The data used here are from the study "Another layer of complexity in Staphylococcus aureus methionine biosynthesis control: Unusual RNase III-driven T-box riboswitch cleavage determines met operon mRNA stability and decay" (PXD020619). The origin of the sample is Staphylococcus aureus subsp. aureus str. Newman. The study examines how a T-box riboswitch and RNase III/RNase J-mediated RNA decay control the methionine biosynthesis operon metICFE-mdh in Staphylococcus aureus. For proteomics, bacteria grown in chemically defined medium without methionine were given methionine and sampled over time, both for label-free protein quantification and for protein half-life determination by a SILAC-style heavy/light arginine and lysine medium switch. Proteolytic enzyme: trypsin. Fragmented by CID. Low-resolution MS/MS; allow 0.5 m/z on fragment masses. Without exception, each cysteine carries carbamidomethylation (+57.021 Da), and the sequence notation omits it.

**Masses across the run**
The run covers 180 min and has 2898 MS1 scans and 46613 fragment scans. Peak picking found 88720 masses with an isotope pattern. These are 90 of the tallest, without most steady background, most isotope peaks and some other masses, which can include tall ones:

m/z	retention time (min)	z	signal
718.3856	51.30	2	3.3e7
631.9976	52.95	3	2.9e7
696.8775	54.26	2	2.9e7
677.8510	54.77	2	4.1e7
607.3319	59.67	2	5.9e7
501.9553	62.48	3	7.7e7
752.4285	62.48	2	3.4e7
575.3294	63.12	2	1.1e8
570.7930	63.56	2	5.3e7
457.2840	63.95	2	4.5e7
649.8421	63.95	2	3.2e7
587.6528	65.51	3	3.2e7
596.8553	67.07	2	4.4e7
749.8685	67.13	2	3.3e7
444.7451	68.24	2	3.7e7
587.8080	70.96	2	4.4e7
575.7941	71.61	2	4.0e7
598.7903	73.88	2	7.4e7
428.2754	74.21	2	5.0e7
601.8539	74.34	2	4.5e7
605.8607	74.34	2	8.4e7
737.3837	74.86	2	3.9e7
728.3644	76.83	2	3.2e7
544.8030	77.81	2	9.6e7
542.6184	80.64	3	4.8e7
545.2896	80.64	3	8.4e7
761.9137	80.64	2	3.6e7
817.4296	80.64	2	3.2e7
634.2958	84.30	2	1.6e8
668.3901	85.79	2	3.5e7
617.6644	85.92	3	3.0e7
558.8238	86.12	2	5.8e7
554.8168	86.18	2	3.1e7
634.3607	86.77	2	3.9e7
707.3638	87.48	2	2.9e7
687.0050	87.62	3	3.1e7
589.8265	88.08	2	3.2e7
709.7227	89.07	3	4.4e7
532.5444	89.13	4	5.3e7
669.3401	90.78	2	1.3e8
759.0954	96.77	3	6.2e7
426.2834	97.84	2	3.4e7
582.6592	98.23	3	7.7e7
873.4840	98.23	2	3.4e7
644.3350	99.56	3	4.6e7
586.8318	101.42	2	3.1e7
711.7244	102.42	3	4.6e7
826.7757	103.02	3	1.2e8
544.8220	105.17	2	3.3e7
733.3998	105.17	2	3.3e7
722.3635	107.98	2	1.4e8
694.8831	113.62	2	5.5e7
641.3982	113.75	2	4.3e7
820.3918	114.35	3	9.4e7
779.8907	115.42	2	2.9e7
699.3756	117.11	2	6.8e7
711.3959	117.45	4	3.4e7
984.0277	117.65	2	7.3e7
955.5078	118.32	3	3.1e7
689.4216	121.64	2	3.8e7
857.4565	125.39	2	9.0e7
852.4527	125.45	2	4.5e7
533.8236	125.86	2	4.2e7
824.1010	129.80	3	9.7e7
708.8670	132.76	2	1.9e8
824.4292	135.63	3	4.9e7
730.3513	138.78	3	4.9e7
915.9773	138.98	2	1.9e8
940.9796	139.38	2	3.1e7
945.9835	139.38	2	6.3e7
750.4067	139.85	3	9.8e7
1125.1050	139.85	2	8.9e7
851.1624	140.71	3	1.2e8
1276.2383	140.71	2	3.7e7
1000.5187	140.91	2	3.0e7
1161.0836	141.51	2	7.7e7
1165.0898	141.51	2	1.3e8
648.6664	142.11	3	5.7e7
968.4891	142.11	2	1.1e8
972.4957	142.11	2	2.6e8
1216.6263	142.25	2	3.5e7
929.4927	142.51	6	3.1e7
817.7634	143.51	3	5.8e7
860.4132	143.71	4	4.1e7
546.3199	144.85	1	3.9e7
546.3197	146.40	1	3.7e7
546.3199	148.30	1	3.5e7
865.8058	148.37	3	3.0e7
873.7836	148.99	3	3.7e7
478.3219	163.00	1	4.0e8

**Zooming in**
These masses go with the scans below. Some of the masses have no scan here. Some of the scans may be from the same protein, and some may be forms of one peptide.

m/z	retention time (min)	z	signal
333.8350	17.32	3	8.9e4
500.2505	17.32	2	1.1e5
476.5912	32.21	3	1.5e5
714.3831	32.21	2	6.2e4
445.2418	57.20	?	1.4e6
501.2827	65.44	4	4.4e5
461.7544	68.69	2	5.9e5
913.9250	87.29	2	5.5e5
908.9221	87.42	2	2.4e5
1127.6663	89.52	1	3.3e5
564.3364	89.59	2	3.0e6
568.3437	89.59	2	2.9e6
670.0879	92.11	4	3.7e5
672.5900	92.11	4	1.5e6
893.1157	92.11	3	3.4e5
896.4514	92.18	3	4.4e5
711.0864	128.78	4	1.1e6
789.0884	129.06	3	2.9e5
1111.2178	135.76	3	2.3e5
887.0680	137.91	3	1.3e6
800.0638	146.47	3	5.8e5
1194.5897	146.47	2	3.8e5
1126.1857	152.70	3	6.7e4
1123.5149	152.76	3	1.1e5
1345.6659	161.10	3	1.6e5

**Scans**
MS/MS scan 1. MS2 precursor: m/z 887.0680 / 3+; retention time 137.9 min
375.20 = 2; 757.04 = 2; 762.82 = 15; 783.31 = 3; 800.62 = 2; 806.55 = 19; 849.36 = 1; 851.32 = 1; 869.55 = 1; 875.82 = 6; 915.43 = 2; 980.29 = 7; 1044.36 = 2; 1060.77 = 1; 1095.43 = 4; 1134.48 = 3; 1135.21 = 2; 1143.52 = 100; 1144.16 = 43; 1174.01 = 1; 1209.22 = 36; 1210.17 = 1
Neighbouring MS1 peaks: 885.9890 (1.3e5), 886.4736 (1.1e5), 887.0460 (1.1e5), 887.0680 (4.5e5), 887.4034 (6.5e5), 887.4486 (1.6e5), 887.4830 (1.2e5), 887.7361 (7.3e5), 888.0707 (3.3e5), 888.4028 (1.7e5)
Fragment assignments:
* 1143.52 = y20++
* 762.82 = y20+++
Sequence: DQMPTEEEQFEAYKEVLEAMGGK
Estimated confidence: 60%
From: Phosphoenolpyruvate-protein phosphotransferase (ptsI, P51183), if the peptide is right

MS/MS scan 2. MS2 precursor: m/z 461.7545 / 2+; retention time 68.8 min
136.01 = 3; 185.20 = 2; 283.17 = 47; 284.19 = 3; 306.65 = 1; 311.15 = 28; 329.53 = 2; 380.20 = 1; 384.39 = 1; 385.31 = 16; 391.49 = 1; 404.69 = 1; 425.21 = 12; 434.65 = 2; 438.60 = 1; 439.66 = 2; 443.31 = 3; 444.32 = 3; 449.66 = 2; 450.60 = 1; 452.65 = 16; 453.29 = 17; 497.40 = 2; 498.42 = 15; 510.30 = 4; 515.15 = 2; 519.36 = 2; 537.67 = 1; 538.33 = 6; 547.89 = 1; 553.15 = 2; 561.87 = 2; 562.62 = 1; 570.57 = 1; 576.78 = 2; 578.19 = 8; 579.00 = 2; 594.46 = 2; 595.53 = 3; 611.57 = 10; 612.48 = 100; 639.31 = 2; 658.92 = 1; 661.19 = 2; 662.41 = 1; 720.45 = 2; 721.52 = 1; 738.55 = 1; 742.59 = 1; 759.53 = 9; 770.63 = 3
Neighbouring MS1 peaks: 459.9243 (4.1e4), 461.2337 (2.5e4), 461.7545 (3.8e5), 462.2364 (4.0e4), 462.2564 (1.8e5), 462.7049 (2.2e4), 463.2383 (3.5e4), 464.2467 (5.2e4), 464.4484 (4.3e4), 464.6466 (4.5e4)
Fragment assignments:
* 385.31 = y3 +TVR[Label:13C(6)15N(4)]
* 498.42 = y4 +L
* 612.48 = y5 +N
* 759.53 = y6 +F
* 311.15 = b2 +YF
* 425.21 = b3 +N
* 538.33 = b4 +L
* 595.53 = y5-NH3
* 283.17 = a2
* 510.30 = a4
* 452.65 = parent-H2O++
Sequence: YFNLTVR[Label:13C(6)15N(4)]
Estimated confidence: 99%
From: Putative long chain fatty acid-CoA ligase VraA (NWMN_2506, A0A0H3KAL4)

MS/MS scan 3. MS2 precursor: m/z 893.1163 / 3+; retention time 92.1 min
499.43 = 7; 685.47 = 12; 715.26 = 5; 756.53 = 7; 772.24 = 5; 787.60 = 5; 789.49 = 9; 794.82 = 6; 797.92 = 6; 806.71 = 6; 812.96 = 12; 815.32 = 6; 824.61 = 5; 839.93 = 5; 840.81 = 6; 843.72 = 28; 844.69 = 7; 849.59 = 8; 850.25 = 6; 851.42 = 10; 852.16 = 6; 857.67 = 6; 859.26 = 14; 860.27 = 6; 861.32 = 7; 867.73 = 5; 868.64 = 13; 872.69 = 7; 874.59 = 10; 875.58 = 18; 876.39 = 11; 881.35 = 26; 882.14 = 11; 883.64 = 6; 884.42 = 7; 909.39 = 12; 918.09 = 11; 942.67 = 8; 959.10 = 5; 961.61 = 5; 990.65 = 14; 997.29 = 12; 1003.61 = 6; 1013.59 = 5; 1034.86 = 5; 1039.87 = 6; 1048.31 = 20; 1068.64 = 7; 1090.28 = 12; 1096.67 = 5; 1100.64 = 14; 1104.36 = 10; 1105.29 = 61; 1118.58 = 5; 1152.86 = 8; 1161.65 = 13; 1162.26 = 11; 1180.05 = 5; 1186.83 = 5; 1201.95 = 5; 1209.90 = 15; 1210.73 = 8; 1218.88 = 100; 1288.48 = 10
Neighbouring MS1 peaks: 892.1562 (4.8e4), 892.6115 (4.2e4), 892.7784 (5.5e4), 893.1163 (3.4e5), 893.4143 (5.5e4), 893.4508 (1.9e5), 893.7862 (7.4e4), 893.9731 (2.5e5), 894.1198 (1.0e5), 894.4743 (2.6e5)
Fragment assignments:
* 499.43 = y4
* 685.47 = y6 +GE
* 756.53 = y7 +A
* 942.67 = y9 +VS
* 1013.59 = y10 +A
* 1100.64 = y11 +S
* 851.42 = y16++
* 990.65 = y18++ +YD
* 1048.31 = y19++ +D
* 1105.29 = y20++ +N
* 1161.65 = y21++ +L
* 1218.88 = y22++ +N
* 812.96 = y22+++
* 789.49 = b13++
* 868.64 = b15++ +SA
* 918.09 = b16++ +V
* 961.61 = b17++ +S
* 997.29 = b18++ +A
* 1090.28 = b20++ +GE
* 1152.86 = y21-H2O++
* 1209.90 = y22-H2O++
* 909.39 = y17++ or b16-H2O++
Sequence: LQNLNDYDLTHLHSAVSAGEPLNR
Estimated confidence: 99%
From: Putative long chain fatty acid-CoA ligase VraA (NWMN_2506, A0A0H3KAL4)

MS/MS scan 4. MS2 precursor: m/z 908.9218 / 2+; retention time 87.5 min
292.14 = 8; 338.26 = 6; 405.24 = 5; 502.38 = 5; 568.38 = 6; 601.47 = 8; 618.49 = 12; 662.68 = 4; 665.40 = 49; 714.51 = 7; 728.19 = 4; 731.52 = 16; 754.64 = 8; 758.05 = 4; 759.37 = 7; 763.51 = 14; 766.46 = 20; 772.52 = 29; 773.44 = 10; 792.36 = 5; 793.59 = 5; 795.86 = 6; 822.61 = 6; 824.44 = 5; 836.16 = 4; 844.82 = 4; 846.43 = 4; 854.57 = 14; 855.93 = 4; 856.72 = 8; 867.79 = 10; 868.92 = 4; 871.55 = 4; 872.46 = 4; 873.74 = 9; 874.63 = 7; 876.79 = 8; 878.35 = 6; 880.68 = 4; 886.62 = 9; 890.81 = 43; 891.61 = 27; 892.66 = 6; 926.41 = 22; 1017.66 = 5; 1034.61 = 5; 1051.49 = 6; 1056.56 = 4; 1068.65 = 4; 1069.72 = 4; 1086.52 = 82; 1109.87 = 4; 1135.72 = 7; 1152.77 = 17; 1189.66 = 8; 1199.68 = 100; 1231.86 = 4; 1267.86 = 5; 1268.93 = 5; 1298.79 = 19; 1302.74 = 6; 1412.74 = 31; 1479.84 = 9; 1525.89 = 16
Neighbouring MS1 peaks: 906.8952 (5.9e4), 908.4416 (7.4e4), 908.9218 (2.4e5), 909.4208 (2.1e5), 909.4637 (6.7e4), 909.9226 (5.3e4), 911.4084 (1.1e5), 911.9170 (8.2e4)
Fragment assignments:
* 338.26 = y2 +YR
* 568.38 = y4 +TE
* 665.40 = y5 +P
* 766.46 = y6 +T
* 926.41 = y7 +C
* 1086.52 = y8 +C
* 1199.68 = y9 +L
* 1298.79 = y10 +V
* 1412.74 = y11 +N
* 1525.89 = y12 +I
* 763.51 = y12++
* 292.14 = b2 +YQ
* 405.24 = b3 +I
* 618.49 = b5 +NV
* 731.52 = b6 +L
* 891.61 = b7 +C
* 1051.49 = b8 +C
* 1152.77 = b9 +T
* 1479.84 = b12 +PTE
* 1068.65 = y8-H2O
* 502.38 = b4-NH3
* 601.47 = b5-NH3
* 714.51 = b6-NH3
* 1034.61 = b8-NH3
* 1135.72 = b9-NH3
* 892.66 = b7 isotope
Sequence: YQINVLCCTPTEYR
Estimated confidence: 99%
From: Putative long chain fatty acid-CoA ligase VraA (NWMN_2506, A0A0H3KAL4)

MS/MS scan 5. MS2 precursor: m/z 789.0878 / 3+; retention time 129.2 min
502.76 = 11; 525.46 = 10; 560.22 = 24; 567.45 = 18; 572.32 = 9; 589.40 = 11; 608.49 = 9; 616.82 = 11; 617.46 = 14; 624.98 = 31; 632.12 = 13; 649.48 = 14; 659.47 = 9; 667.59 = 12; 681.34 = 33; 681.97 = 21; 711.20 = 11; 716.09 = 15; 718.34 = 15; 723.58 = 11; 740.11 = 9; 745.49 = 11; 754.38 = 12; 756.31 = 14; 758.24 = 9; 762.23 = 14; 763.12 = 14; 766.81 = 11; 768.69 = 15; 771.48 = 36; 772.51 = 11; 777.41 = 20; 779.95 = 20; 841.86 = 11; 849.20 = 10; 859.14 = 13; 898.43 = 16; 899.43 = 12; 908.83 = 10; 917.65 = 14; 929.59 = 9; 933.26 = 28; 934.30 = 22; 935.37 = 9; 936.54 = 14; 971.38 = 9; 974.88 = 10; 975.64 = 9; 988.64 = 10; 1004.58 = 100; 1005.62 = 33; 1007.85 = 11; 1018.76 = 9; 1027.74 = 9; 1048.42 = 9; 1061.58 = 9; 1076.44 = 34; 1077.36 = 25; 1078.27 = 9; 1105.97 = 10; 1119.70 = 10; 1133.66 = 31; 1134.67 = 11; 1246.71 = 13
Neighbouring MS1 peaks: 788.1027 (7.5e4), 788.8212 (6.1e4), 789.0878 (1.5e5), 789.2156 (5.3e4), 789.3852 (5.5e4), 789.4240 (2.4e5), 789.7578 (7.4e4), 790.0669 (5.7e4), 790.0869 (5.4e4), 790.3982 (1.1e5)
Fragment assignments:
* 1004.58 = y8
* 1133.66 = y9 +E
* 1246.71 = y10 +L
* 716.09 = y12++ +IA
* 1007.85 = y18++
* 1076.44 = y19++ +H
* 1119.70 = b11
* 616.82 = b12++ +L
* 681.34 = b13++ +E
* 560.22 = y4 or b11++
* 659.47 = y5 or y11++
* 1005.62 = y8 isotope
* 1134.67 = y9 isotope
Sequence: ITHGEINAVIALEPFTVEFEK[Label:13C(6)15N(2)]
Estimated confidence: 99%
From: Putative long chain fatty acid-CoA ligase VraA (NWMN_2506, A0A0H3KAL4)

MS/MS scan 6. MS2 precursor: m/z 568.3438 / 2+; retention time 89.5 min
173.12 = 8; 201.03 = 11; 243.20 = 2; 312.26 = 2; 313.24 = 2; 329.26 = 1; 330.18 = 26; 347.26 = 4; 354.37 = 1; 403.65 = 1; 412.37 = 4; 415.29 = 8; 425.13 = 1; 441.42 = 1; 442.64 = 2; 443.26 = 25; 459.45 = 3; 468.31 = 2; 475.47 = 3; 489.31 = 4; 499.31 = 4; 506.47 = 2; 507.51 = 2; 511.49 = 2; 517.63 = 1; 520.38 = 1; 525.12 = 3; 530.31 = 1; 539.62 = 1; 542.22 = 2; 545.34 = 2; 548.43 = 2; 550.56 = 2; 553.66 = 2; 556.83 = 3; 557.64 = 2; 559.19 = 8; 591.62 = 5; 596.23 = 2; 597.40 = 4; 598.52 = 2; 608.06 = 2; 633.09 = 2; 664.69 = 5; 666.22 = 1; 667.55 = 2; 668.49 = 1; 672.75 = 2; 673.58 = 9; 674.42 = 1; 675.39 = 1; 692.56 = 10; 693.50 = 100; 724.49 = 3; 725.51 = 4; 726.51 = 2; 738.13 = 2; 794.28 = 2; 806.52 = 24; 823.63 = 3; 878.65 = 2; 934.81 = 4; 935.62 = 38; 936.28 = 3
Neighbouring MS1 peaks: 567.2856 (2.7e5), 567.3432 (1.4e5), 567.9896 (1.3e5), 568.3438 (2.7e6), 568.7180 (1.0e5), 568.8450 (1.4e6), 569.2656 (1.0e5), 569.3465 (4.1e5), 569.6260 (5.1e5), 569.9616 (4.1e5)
Fragment assignments:
* 313.24 = y3 +GTK[Label:13C(6)15N(2)]
* 412.37 = y4 +V
* 693.50 = y7 +PAI
* 347.26 = y7++
* 806.52 = y8 +I
* 935.62 = y9 +E
* 201.03 = b2 +SL
* 330.18 = b3 +E
* 443.26 = b4 +I
* 724.49 = b7 +PAI
* 823.63 = b8 +V
* 173.12 = a2
* 415.29 = a4
Sequence: SLEIPAIVGTK[Label:13C(6)15N(2)]
Estimated confidence: 99%
From: Phosphoenolpyruvate-protein phosphotransferase (ptsI, P51183)

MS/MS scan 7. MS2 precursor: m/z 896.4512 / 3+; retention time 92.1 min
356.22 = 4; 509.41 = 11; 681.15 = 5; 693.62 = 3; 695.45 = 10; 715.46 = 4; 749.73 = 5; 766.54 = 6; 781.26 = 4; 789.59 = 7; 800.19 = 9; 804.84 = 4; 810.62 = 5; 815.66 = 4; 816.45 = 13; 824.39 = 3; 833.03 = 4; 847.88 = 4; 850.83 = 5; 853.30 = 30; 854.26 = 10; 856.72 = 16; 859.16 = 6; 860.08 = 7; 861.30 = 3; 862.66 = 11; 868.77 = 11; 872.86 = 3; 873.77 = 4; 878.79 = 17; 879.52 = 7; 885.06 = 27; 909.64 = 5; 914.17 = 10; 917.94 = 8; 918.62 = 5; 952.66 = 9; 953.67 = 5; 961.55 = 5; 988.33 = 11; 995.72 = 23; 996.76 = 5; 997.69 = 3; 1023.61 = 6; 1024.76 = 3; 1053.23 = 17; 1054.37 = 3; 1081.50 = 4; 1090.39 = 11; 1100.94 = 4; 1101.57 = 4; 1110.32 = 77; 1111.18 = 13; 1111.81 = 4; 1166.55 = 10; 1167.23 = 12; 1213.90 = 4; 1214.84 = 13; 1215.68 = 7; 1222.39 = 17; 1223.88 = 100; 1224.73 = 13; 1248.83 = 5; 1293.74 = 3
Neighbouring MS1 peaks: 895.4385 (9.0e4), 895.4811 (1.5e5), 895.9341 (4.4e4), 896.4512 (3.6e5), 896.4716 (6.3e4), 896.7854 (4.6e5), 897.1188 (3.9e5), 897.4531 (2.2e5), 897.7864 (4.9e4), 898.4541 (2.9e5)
Compared with scan 3, the neutral mass is about 10.00 Da heavier. Shared peaks include that scan's b13++, b15++, b16++, b17++ and b20++. Shifted by that mass: that scan's y4 to 509.41, y6 to 695.45, y7 to 766.54, y9 to 952.66, y10 to 1023.61.
Fragment assignments:
* 509.41 = y4
* 695.45 = y6 +GE
* 766.54 = y7 +A
* 853.30 = y8 +S
* 952.66 = y9 +V
* 1023.61 = y10 +A
* 681.15 = y13++ +LHS
* 800.19 = y15++ +TH
* 856.72 = y16++ +L
* 914.17 = y17++ +D
* 995.72 = y18++ +Y
* 1053.23 = y19++ +D
* 1110.32 = y20++ +N
* 1166.55 = y21++ +L
* 1223.88 = y22++ +N
* 816.45 = y22+++
* 356.22 = b3 +LQN
* 789.59 = b13++
* 833.03 = b14++ +S
* 868.77 = b15++ +A
* 917.94 = b16++ +V
* 961.55 = b17++ +S
* 1090.39 = b20++ +AGE
* 1214.84 = y22-H2O++
* 988.33 = b18-H2O++
* 854.26 = y8 isotope
* 953.67 = y9 isotope
* 1024.76 = y10 isotope
Sequence: LQNLNDYDLTHLHSAVSAGEPLNR[Label:13C(6)15N(4)]
Estimated confidence: 99%
From: Putative long chain fatty acid-CoA ligase VraA (NWMN_2506, A0A0H3KAL4)

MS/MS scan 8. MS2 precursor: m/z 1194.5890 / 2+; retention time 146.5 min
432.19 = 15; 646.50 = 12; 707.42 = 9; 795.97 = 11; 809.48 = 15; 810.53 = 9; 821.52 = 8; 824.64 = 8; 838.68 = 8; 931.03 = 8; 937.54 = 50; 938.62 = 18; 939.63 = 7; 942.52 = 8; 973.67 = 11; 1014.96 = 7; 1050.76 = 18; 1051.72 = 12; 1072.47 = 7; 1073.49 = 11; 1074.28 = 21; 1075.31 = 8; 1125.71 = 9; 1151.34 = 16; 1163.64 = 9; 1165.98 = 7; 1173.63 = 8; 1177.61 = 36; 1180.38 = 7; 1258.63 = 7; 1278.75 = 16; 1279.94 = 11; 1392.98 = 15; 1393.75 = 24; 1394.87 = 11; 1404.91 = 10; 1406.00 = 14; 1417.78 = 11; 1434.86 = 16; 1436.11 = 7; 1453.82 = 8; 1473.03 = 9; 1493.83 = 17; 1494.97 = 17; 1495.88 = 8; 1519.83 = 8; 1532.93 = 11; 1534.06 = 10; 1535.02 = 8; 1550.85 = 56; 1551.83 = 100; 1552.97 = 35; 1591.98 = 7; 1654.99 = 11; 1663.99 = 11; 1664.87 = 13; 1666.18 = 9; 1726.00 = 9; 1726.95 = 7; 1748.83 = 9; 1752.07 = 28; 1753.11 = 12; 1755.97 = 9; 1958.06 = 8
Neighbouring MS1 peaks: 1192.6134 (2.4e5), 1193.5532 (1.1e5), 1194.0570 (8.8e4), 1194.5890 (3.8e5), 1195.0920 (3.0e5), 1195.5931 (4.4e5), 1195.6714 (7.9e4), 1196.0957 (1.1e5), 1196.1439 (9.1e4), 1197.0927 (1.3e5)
Fragment assignments:
* 432.19 = y4
* 646.50 = y6 +TL
* 809.48 = y7 +Y
* 937.54 = y8 +Q
* 1050.76 = y9 +I
* 1163.64 = y10 +L
* 1278.75 = y11 +D
* 1493.83 = y13 +TN
* 1550.85 = y14 +G
* 1663.99 = y15 +I
* 707.42 = b6-H2O
* 821.52 = b7-NH3
* 1551.83 = a14
* 810.53 = y7 isotope
* 938.62 = y8 isotope
* 1051.72 = y9 isotope
* 1279.94 = y11 isotope
* 1494.97 = y13 isotope
* 1664.87 = y15 isotope
Sequence: EVDFFSIGTNDLIQYTLAADR
Estimated confidence: 99%
From: Phosphoenolpyruvate-protein phosphotransferase (ptsI, P51183)

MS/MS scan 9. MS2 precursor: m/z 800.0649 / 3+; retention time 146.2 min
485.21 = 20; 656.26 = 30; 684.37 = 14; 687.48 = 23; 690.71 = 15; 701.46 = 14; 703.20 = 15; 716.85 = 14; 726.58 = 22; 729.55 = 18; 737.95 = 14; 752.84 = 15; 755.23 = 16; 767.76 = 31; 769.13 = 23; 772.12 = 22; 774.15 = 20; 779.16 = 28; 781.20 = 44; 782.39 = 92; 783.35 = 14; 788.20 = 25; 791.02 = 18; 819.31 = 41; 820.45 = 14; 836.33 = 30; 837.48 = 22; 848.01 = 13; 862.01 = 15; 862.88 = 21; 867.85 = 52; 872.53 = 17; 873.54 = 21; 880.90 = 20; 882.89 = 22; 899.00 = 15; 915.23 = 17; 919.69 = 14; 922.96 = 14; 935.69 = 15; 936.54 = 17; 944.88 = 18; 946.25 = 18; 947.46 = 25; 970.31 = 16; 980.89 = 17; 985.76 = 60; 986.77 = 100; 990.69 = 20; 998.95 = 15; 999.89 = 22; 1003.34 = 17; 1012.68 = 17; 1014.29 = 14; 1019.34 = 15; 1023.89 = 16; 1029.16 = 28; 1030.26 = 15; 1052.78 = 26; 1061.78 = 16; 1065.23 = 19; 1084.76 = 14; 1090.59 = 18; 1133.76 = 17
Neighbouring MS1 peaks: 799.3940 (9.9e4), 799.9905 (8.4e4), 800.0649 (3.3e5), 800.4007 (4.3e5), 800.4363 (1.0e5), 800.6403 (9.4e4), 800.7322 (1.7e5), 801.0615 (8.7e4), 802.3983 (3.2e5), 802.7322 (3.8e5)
Relative to scan 8, this peptide measures about 10.01 Da heavier. Moved by the same mass: that scan's y6 to 656.26, y7 to 819.31, y8 to 947.46.
Fragment assignments:
* 656.26 = y6
* 819.31 = y7 +Y
* 947.46 = y8 +Q
* 781.20 = y14++
* 880.90 = y16++ +SI
* 726.58 = b13++
* 820.45 = y7 isotope
Sequence: EVDFFSIGTNDLIQYTLAADR[Label:13C(6)15N(4)]
Estimated confidence: 65%
From: Phosphoenolpyruvate-protein phosphotransferase (ptsI, P51183), if the peptide is right

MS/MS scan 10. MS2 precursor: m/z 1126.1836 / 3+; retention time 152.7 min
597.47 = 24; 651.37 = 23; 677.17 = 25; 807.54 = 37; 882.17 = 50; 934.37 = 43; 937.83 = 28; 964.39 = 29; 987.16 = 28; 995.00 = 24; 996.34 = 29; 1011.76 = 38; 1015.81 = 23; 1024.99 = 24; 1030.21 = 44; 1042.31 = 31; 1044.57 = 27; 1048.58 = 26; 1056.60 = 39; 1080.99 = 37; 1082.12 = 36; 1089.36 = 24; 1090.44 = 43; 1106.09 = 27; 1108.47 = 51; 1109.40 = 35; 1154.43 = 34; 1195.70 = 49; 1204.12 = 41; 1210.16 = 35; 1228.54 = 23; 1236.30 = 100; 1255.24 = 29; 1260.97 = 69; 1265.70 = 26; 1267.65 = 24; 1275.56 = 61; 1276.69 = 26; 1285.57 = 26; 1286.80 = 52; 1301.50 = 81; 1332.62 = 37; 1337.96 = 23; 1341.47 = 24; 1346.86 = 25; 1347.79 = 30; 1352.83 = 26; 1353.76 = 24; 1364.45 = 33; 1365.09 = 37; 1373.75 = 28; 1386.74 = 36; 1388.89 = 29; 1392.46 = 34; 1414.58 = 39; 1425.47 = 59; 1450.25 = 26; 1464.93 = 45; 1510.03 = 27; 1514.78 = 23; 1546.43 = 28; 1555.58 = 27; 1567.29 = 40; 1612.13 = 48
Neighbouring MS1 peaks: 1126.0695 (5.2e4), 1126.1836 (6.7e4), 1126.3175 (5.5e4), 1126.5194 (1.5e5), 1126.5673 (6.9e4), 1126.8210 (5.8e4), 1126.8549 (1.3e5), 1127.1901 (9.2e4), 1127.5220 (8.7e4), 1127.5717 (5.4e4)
Fragment assignments:
* 807.54 = y6
* 1154.43 = y9 +ESM
* 1301.50 = y10 +F
* 651.37 = y10++
* 1414.58 = y11 +I
* 996.34 = y16++
* 1204.12 = y20++
* 1260.97 = y21++ +L
* 1346.86 = y23++ +TA
* 1567.29 = y28++
* 1386.74 = b14
* 882.17 = b17++ +TQF
* 1464.93 = b27++
* 1546.43 = b28++ +Y
* 1612.13 = b29++ +M
* 987.16 = y16-H2O++
* 1267.65 = b13-H2O
* 1285.57 = b13 or b24++
Sequence: NENANAATALTDVTTQFVTIFESMDNEYMK[Label:13C(6)15N(2)]
Estimated confidence: 90%
From: Phosphoenolpyruvate-protein phosphotransferase (ptsI, P51183)

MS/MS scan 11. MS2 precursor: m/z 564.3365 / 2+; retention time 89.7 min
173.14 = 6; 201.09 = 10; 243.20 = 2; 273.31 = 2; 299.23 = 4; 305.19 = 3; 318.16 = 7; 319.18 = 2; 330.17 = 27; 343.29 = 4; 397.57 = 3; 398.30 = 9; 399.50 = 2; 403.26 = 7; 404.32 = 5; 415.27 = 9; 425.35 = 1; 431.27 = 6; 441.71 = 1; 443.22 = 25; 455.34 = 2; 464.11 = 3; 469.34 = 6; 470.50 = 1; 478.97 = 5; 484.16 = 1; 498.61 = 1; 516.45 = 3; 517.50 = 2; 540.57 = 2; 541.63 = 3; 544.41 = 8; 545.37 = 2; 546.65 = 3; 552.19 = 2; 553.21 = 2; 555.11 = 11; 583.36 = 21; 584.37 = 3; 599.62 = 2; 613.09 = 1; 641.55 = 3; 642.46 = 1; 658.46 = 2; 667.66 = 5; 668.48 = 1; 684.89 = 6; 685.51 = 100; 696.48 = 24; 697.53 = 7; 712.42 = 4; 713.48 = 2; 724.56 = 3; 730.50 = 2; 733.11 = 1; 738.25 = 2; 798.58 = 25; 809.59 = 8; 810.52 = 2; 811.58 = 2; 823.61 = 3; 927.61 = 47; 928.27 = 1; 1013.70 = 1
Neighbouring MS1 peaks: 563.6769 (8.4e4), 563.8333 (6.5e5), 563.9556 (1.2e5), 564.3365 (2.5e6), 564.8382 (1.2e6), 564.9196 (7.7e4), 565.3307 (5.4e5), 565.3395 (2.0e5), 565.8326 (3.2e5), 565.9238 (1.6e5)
Compared with scan 6, this peptide measures about 8.01 Da lighter. Shared peaks include that scan's b2, b3, b4, b7 and b8. Shifted by that mass, divided by the ion's charge: scan 6's y3 to 305.19, y4 to 404.32, y7 to 685.51, y7++ to 343.29, y8 to 798.58.
Fragment assignments:
* 305.19 = y3 +GTK
* 404.32 = y4 +V
* 685.51 = y7 +PAI
* 343.29 = y7++
* 798.58 = y8 +I
* 927.61 = y9 +E
* 201.09 = b2 +SL
* 330.17 = b3 +E
* 443.22 = b4 +I
* 724.56 = b7 +PAI
* 823.61 = b8 +V
* 173.14 = a2
* 415.27 = a4
* 583.36 = a6
* 696.48 = a7
* 555.11 = parent-H2O++
Sequence: SLEIPAIVGTK
Estimated confidence: 99%
From: Phosphoenolpyruvate-protein phosphotransferase (ptsI, P51183)

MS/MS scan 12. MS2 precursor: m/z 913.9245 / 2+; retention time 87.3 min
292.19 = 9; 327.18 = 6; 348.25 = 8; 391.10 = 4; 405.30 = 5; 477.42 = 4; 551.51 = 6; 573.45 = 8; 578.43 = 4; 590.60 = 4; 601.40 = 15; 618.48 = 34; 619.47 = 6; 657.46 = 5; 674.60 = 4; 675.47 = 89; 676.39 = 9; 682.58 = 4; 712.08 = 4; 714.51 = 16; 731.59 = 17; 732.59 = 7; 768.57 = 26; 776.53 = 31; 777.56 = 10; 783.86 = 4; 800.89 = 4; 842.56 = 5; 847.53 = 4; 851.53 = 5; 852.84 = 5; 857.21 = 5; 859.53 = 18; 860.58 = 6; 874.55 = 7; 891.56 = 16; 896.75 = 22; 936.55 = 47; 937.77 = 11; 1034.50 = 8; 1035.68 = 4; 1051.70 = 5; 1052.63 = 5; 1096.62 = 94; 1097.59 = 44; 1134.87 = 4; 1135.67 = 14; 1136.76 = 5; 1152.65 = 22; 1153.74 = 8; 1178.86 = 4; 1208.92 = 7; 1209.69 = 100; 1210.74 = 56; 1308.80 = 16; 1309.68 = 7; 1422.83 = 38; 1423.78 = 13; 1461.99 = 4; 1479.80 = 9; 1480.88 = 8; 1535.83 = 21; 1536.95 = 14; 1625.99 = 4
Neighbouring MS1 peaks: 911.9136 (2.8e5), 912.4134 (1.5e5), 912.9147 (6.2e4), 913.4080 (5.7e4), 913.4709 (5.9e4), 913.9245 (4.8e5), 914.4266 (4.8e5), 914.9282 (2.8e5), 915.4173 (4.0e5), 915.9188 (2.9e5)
Relative to scan 4, this peptide measures about 10.01 Da heavier. Recurring here: scan 4's b2, b3, b5, b6, b7, b8, b9 and b12. Moved by the same mass: scan 4's y2 to 348.25, y4 to 578.43, y5 to 675.47, y6 to 776.53, y7 to 936.55.
Fragment assignments:
* 348.25 = y2 +YR[Label:13C(6)15N(4)]
* 477.42 = y3 +E
* 578.43 = y4 +T
* 675.47 = y5 +P
* 776.53 = y6 +T
* 936.55 = y7 +C
* 1096.62 = y8 +C
* 1209.69 = y9 +L
* 1308.80 = y10 +V
* 1422.83 = y11 +N
* 712.08 = y11++
* 1535.83 = y12 +I
* 768.57 = y12++
* 292.19 = b2 +YQ
* 405.30 = b3 +I
* 618.48 = b5 +NV
* 731.59 = b6 +L
* 891.56 = b7 +C
* 1051.70 = b8 +C
* 1152.65 = b9 +T
* 1479.80 = b12 +PTE
* 657.46 = y5-H2O
* 601.40 = b5-NH3
* 714.51 = b6-NH3
* 874.55 = b7-NH3
* 1034.50 = b8-NH3
* 1135.67 = b9-NH3
* 590.60 = a5
* 619.47 = b5 isotope
* 676.39 = y5 isotope
* 732.59 = b6 isotope
* 777.56 = y6 isotope
* 1035.68 = b8-NH3 isotope
* 1097.59 = y8 isotope
* 1136.76 = b9-NH3 isotope
* 1153.74 = b9 isotope
* 1210.74 = y9 isotope
* 1309.68 = y10 isotope
* 1423.78 = y11 isotope
* 1480.88 = b12 isotope
* 1536.95 = y12 isotope
Sequence: YQINVLCCTPTEYR[Label:13C(6)15N(4)]
Estimated confidence: 99%
From: Putative long chain fatty acid-CoA ligase VraA (NWMN_2506, A0A0H3KAL4)

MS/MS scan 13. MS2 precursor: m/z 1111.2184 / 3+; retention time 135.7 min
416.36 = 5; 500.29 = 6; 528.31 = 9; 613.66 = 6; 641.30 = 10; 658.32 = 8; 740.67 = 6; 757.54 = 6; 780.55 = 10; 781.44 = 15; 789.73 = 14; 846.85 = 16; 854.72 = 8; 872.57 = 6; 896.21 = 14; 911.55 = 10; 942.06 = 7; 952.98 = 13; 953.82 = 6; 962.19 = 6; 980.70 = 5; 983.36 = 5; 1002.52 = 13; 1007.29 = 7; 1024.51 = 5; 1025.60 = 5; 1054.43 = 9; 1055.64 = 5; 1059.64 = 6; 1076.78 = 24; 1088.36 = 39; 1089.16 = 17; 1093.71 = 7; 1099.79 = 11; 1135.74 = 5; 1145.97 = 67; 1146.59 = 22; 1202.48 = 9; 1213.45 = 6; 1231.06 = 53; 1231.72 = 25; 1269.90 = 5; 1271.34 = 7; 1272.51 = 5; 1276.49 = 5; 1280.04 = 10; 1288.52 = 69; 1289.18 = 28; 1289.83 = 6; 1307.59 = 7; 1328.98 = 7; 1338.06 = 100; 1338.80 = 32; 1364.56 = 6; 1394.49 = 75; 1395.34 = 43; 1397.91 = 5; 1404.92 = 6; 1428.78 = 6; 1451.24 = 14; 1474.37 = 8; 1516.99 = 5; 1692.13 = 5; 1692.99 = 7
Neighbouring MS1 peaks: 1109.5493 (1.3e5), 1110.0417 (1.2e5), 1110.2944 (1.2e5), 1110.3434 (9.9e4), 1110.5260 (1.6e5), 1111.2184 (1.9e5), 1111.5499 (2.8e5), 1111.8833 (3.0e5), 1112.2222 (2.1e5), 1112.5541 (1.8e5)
Fragment assignments:
* 781.44 = y6
* 1692.99 = y14
* 846.85 = y14++
* 896.21 = y15++ +V
* 952.98 = y16++ +I
* 1002.52 = y17++ +V
* 1088.36 = y19++ +GD
* 1145.97 = y20++ +N
* 1202.48 = y21++ +L
* 1231.06 = y22++ +G
* 1288.52 = y23++ +D
* 1338.06 = y24++ +V
* 1394.49 = y25++ +I
* 1451.24 = y26++ +I
* 658.32 = b6
* 757.54 = b7 +V
* 872.57 = b8 +D
* 1213.45 = b12
* 528.31 = b5-NH3
* 641.30 = b6-NH3
* 911.55 = b9-H2O
* 1024.51 = b10-H2O
Sequence: QGDMIIVDGLNGDVIVNPTEDELIAYQ[Deamidated]DKR
Estimated confidence: 60%
Could also be: QGDMIIVDGLNGDVIVN[Deamidated]PTEDELIAYQDKR (prob. 30%)
The peaks do not settle the modification site.
From: Phosphoenolpyruvate-protein phosphotransferase (ptsI, P51183)

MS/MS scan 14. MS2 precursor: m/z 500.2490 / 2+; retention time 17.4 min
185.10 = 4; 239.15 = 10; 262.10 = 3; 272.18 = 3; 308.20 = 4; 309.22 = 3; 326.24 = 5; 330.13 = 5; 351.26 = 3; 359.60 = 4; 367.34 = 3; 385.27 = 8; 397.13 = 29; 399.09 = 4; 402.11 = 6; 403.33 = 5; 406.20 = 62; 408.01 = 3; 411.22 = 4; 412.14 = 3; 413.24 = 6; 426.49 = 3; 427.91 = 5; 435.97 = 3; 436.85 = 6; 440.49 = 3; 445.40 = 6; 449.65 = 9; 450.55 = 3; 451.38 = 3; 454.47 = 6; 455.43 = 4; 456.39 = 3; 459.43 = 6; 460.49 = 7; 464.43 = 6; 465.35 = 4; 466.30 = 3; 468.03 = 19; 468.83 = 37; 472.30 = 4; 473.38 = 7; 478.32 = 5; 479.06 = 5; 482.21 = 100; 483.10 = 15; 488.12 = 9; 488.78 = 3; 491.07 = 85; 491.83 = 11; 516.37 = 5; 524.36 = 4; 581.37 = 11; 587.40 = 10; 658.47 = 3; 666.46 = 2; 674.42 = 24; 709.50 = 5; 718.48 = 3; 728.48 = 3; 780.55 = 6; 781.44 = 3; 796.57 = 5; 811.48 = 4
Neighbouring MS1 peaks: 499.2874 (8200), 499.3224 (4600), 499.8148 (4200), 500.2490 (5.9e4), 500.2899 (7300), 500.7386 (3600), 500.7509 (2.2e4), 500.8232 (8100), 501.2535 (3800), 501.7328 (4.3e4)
Fragment assignments:
* 185.10 = y1 +R[Label:13C(6)15N(4)]
* 272.18 = y2 +S
* 516.37 = y4 +IM
* 587.40 = y5 +A
* 674.42 = y6 +S
* 811.48 = y7 +H
* 406.20 = y7++
* 449.65 = y8++ +S
* 326.24 = b3 +TSH
* 413.24 = b4 +S
* 728.48 = b7 +AIM
* 308.20 = b3-H2O
* 491.07 = parent-H2O++
Sequence: TSHSAIMSR[Label:13C(6)15N(4)]
Estimated confidence: 99%
From: Phosphoenolpyruvate-protein phosphotransferase (ptsI, P51183)

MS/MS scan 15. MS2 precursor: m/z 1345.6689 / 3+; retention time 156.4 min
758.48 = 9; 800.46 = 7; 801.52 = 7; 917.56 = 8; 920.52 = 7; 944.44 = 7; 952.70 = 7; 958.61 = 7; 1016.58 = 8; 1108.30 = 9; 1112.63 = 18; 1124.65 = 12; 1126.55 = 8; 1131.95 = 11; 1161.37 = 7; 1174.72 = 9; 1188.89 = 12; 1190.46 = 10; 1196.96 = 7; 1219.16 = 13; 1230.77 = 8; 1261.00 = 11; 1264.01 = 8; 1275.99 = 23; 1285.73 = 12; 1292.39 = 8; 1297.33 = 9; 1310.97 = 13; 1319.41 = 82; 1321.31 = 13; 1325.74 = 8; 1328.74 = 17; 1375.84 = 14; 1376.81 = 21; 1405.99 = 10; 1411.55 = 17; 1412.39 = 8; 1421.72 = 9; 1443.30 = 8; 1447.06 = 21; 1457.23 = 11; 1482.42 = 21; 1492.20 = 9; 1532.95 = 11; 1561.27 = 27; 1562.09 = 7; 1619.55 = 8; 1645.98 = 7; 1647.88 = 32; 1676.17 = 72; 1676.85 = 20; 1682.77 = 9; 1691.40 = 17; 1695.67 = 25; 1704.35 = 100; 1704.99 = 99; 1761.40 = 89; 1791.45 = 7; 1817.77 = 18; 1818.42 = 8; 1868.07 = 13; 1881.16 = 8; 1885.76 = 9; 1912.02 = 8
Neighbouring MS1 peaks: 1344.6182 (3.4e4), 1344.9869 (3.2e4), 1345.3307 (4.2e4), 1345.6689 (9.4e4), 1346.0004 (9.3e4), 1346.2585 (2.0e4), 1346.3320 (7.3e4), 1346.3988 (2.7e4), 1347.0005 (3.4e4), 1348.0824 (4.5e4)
Fragment assignments:
* 1016.58 = y17++
* 917.56 = b16++
* 1695.67 = b30++
Sequence: QINGLSK[Label:13C(6)15N(2)]NEM[Oxidation]TELANR[Label:13C(6)15N(4)]AVDCATQEEVIELVNNYVK[Label:13C(6)15N(2)]
Estimated confidence: 45%
From: Phosphoenolpyruvate-protein phosphotransferase (ptsI, P51183), if the peptide is right

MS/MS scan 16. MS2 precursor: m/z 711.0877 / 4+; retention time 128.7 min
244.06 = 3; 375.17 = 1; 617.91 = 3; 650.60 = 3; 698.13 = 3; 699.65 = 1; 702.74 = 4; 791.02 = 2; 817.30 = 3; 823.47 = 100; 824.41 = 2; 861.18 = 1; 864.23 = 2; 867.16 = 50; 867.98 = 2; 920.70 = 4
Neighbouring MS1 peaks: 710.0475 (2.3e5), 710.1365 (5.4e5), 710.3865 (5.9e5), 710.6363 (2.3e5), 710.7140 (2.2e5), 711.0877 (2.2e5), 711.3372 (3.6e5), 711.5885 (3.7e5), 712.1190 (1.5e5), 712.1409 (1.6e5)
Fragment assignments:
* 823.47 = y21+++
* 867.16 = y22+++ +M
* 244.06 = b2 +DQ
* 375.17 = b3 +M
Sequence: DQMPTEEEQFEAYK[Label:13C(6)15N(2)]EVLEAMGGK[Label:13C(6)15N(2)]R[Label:13C(6)15N(4)]
Estimated confidence: 60%
From: Phosphoenolpyruvate-protein phosphotransferase (ptsI, P51183), if the peptide is right

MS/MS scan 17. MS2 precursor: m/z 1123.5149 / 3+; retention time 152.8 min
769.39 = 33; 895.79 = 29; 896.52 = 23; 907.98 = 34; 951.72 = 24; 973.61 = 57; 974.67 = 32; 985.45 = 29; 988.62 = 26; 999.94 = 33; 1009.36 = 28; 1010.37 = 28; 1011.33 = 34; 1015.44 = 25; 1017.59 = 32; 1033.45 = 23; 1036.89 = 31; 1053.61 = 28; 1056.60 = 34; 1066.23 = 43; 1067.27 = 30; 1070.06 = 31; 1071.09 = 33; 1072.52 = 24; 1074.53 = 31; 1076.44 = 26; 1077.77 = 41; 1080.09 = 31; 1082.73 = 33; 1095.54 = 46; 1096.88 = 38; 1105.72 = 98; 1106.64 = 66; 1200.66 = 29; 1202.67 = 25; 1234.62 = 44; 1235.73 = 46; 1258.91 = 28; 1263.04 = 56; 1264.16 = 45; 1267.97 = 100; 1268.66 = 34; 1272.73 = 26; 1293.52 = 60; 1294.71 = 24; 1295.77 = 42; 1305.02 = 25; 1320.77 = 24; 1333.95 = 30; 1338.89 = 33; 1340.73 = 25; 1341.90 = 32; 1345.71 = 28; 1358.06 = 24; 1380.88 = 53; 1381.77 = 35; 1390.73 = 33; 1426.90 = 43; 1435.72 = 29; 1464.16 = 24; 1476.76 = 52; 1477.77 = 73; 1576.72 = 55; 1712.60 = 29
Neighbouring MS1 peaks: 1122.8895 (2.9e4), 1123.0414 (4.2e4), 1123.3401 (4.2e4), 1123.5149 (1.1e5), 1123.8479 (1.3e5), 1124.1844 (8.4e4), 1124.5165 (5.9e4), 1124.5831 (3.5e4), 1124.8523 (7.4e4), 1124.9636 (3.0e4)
Fragment assignments:
* 1017.59 = y8
* 1293.52 = y10 +FE
* 1033.45 = y17-H2O++
* 1053.61 = b11-H2O
* 1294.71 = y10 isotope
Sequence: NENANAATALTDVTTQFVTIFESMDNEYMK
Estimated confidence: 60%
From: Phosphoenolpyruvate-protein phosphotransferase (ptsI, P51183), if the peptide is right

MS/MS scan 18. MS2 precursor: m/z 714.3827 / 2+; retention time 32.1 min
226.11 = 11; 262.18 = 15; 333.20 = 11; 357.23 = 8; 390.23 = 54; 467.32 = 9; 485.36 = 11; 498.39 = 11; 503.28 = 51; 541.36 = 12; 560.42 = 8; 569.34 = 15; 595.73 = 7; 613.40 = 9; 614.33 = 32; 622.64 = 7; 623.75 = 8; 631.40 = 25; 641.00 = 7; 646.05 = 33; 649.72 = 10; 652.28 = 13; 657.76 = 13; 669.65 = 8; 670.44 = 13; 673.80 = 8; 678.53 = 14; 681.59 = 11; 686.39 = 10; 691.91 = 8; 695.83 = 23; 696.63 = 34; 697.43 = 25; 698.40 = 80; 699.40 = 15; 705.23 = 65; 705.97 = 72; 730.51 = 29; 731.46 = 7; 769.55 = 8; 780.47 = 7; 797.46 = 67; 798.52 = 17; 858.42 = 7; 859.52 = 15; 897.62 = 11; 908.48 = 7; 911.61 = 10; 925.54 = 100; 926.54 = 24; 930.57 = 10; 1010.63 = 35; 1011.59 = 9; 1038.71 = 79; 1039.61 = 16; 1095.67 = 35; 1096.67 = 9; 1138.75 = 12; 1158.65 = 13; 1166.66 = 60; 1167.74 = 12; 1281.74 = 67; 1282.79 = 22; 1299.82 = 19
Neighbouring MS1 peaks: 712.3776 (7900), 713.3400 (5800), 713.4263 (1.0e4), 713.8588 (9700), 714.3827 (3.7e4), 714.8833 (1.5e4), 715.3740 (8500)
Fragment assignments:
* 262.18 = y2 +DK
* 333.20 = y3 +A
* 390.23 = y4 +G
* 503.28 = y5 +L
* 631.40 = y6 +Q
* 730.51 = y7 +V
* 859.52 = y8 +E
* 930.57 = y9 +A
* 1158.65 = y11 +NN
* 498.39 = b4
* 569.34 = b5 +A
* 698.40 = b6 +E
* 797.46 = b7 +V
* 925.54 = b8 +Q
* 1038.71 = b9 +L
* 1095.67 = b10 +G
* 1166.66 = b11 +A
* 1281.74 = b12 +D
* 485.36 = y5-H2O
* 613.40 = y6-H2O
* 614.33 = y6-NH3
* 780.47 = b7-NH3
* 908.48 = b8-NH3
* 541.36 = a5
* 670.44 = a6
* 769.55 = a7
* 705.23 = parent-H2O++
* 699.40 = b6 isotope
* 731.46 = y7 isotope
* 798.52 = b7 isotope
* 926.54 = b8 isotope
* 1039.61 = b9 isotope
* 1096.67 = b10 isotope
* 1167.74 = b11 isotope
* 1282.79 = b12 isotope
Sequence: IRNNAEVQLGADK
Estimated confidence: 99%
From: Phosphoenolpyruvate-protein phosphotransferase (ptsI, P51183)

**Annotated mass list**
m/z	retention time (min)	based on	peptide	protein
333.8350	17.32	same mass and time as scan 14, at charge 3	TSHSAIMSR[Label:13C(6)15N(4)]	ptsI
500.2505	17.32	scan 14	TSHSAIMSR[Label:13C(6)15N(4)]	ptsI
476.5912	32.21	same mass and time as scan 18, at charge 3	IRNNAEVQLGADK	ptsI
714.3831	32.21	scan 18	IRNNAEVQLGADK	ptsI
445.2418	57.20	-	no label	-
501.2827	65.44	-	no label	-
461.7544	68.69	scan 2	YFNLTVR[Label:13C(6)15N(4)]	Putative long chain fatty acid-CoA ligase VraA (A0A0H3KAL4)
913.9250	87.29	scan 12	YQINVLCCTPTEYR[Label:13C(6)15N(4)]	Putative long chain fatty acid-CoA ligase VraA (A0A0H3KAL4)
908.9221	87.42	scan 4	YQINVLCCTPTEYR	Putative long chain fatty acid-CoA ligase VraA (A0A0H3KAL4)
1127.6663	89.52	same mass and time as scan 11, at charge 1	SLEIPAIVGTK	ptsI
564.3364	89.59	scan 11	SLEIPAIVGTK	ptsI
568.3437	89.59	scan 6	SLEIPAIVGTK[Label:13C(6)15N(2)]	ptsI
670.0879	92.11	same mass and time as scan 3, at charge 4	LQNLNDYDLTHLHSAVSAGEPLNR	Putative long chain fatty acid-CoA ligase VraA (A0A0H3KAL4)
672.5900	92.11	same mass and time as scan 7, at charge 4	LQNLNDYDLTHLHSAVSAGEPLNR[Label:13C(6)15N(4)]	Putative long chain fatty acid-CoA ligase VraA (A0A0H3KAL4)
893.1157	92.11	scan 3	LQNLNDYDLTHLHSAVSAGEPLNR	Putative long chain fatty acid-CoA ligase VraA (A0A0H3KAL4)
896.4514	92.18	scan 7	LQNLNDYDLTHLHSAVSAGEPLNR[Label:13C(6)15N(4)]	Putative long chain fatty acid-CoA ligase VraA (A0A0H3KAL4)
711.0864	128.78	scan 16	DQMPTEEEQFEAYK[Label:13C(6)15N(2)]EVLEAMGGK[Label:13C(6)15N(2)]R[Label:13C(6)15N(4)] (uncertain)	ptsI, if the peptide is right
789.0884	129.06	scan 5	ITHGEINAVIALEPFTVEFEK[Label:13C(6)15N(2)]	Putative long chain fatty acid-CoA ligase VraA (A0A0H3KAL4)
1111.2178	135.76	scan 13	QGDMIIVDGLNGDVIVNPTEDELIAYQ[Deamidated]DKR (site uncertain)	ptsI
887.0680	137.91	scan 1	DQMPTEEEQFEAYKEVLEAMGGK (uncertain)	ptsI, if the peptide is right
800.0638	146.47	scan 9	EVDFFSIGTNDLIQYTLAADR[Label:13C(6)15N(4)] (uncertain)	ptsI, if the peptide is right
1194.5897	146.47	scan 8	EVDFFSIGTNDLIQYTLAADR	ptsI
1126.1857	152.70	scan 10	NENANAATALTDVTTQFVTIFESMDNEYMK[Label:13C(6)15N(2)]	ptsI
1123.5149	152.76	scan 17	NENANAATALTDVTTQFVTIFESMDNEYMK (uncertain)	ptsI, if the peptide is right
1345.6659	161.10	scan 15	QINGLSK[Label:13C(6)15N(2)]NEM[Oxidation]TELANR[Label:13C(6)15N(4)]AVDCATQEEVIELVNNYVK[Label:13C(6)15N(2)] (only a guess)	ptsI, if the peptide is right

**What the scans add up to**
- Scans 2, 3, 4, 5, 7 and 12: 4 peptides of Putative long chain fatty acid-CoA ligase VraA (NWMN_2506, A0A0H3KAL4). These scans cover residues 116-136, 267-280, 285-308 and 317-323 of its 539 residues.
- Scans 6, 8, 10, 11, 13, 14 and 18: 6 peptides of Phosphoenolpyruvate-protein phosphotransferase (ptsI, P51183). These scans cover residues 59-71, 97-126, 189-208, 216-245 and 447-467 of its 572 residues. Scans 1, 9, 15, 16 and 17 may belong here too.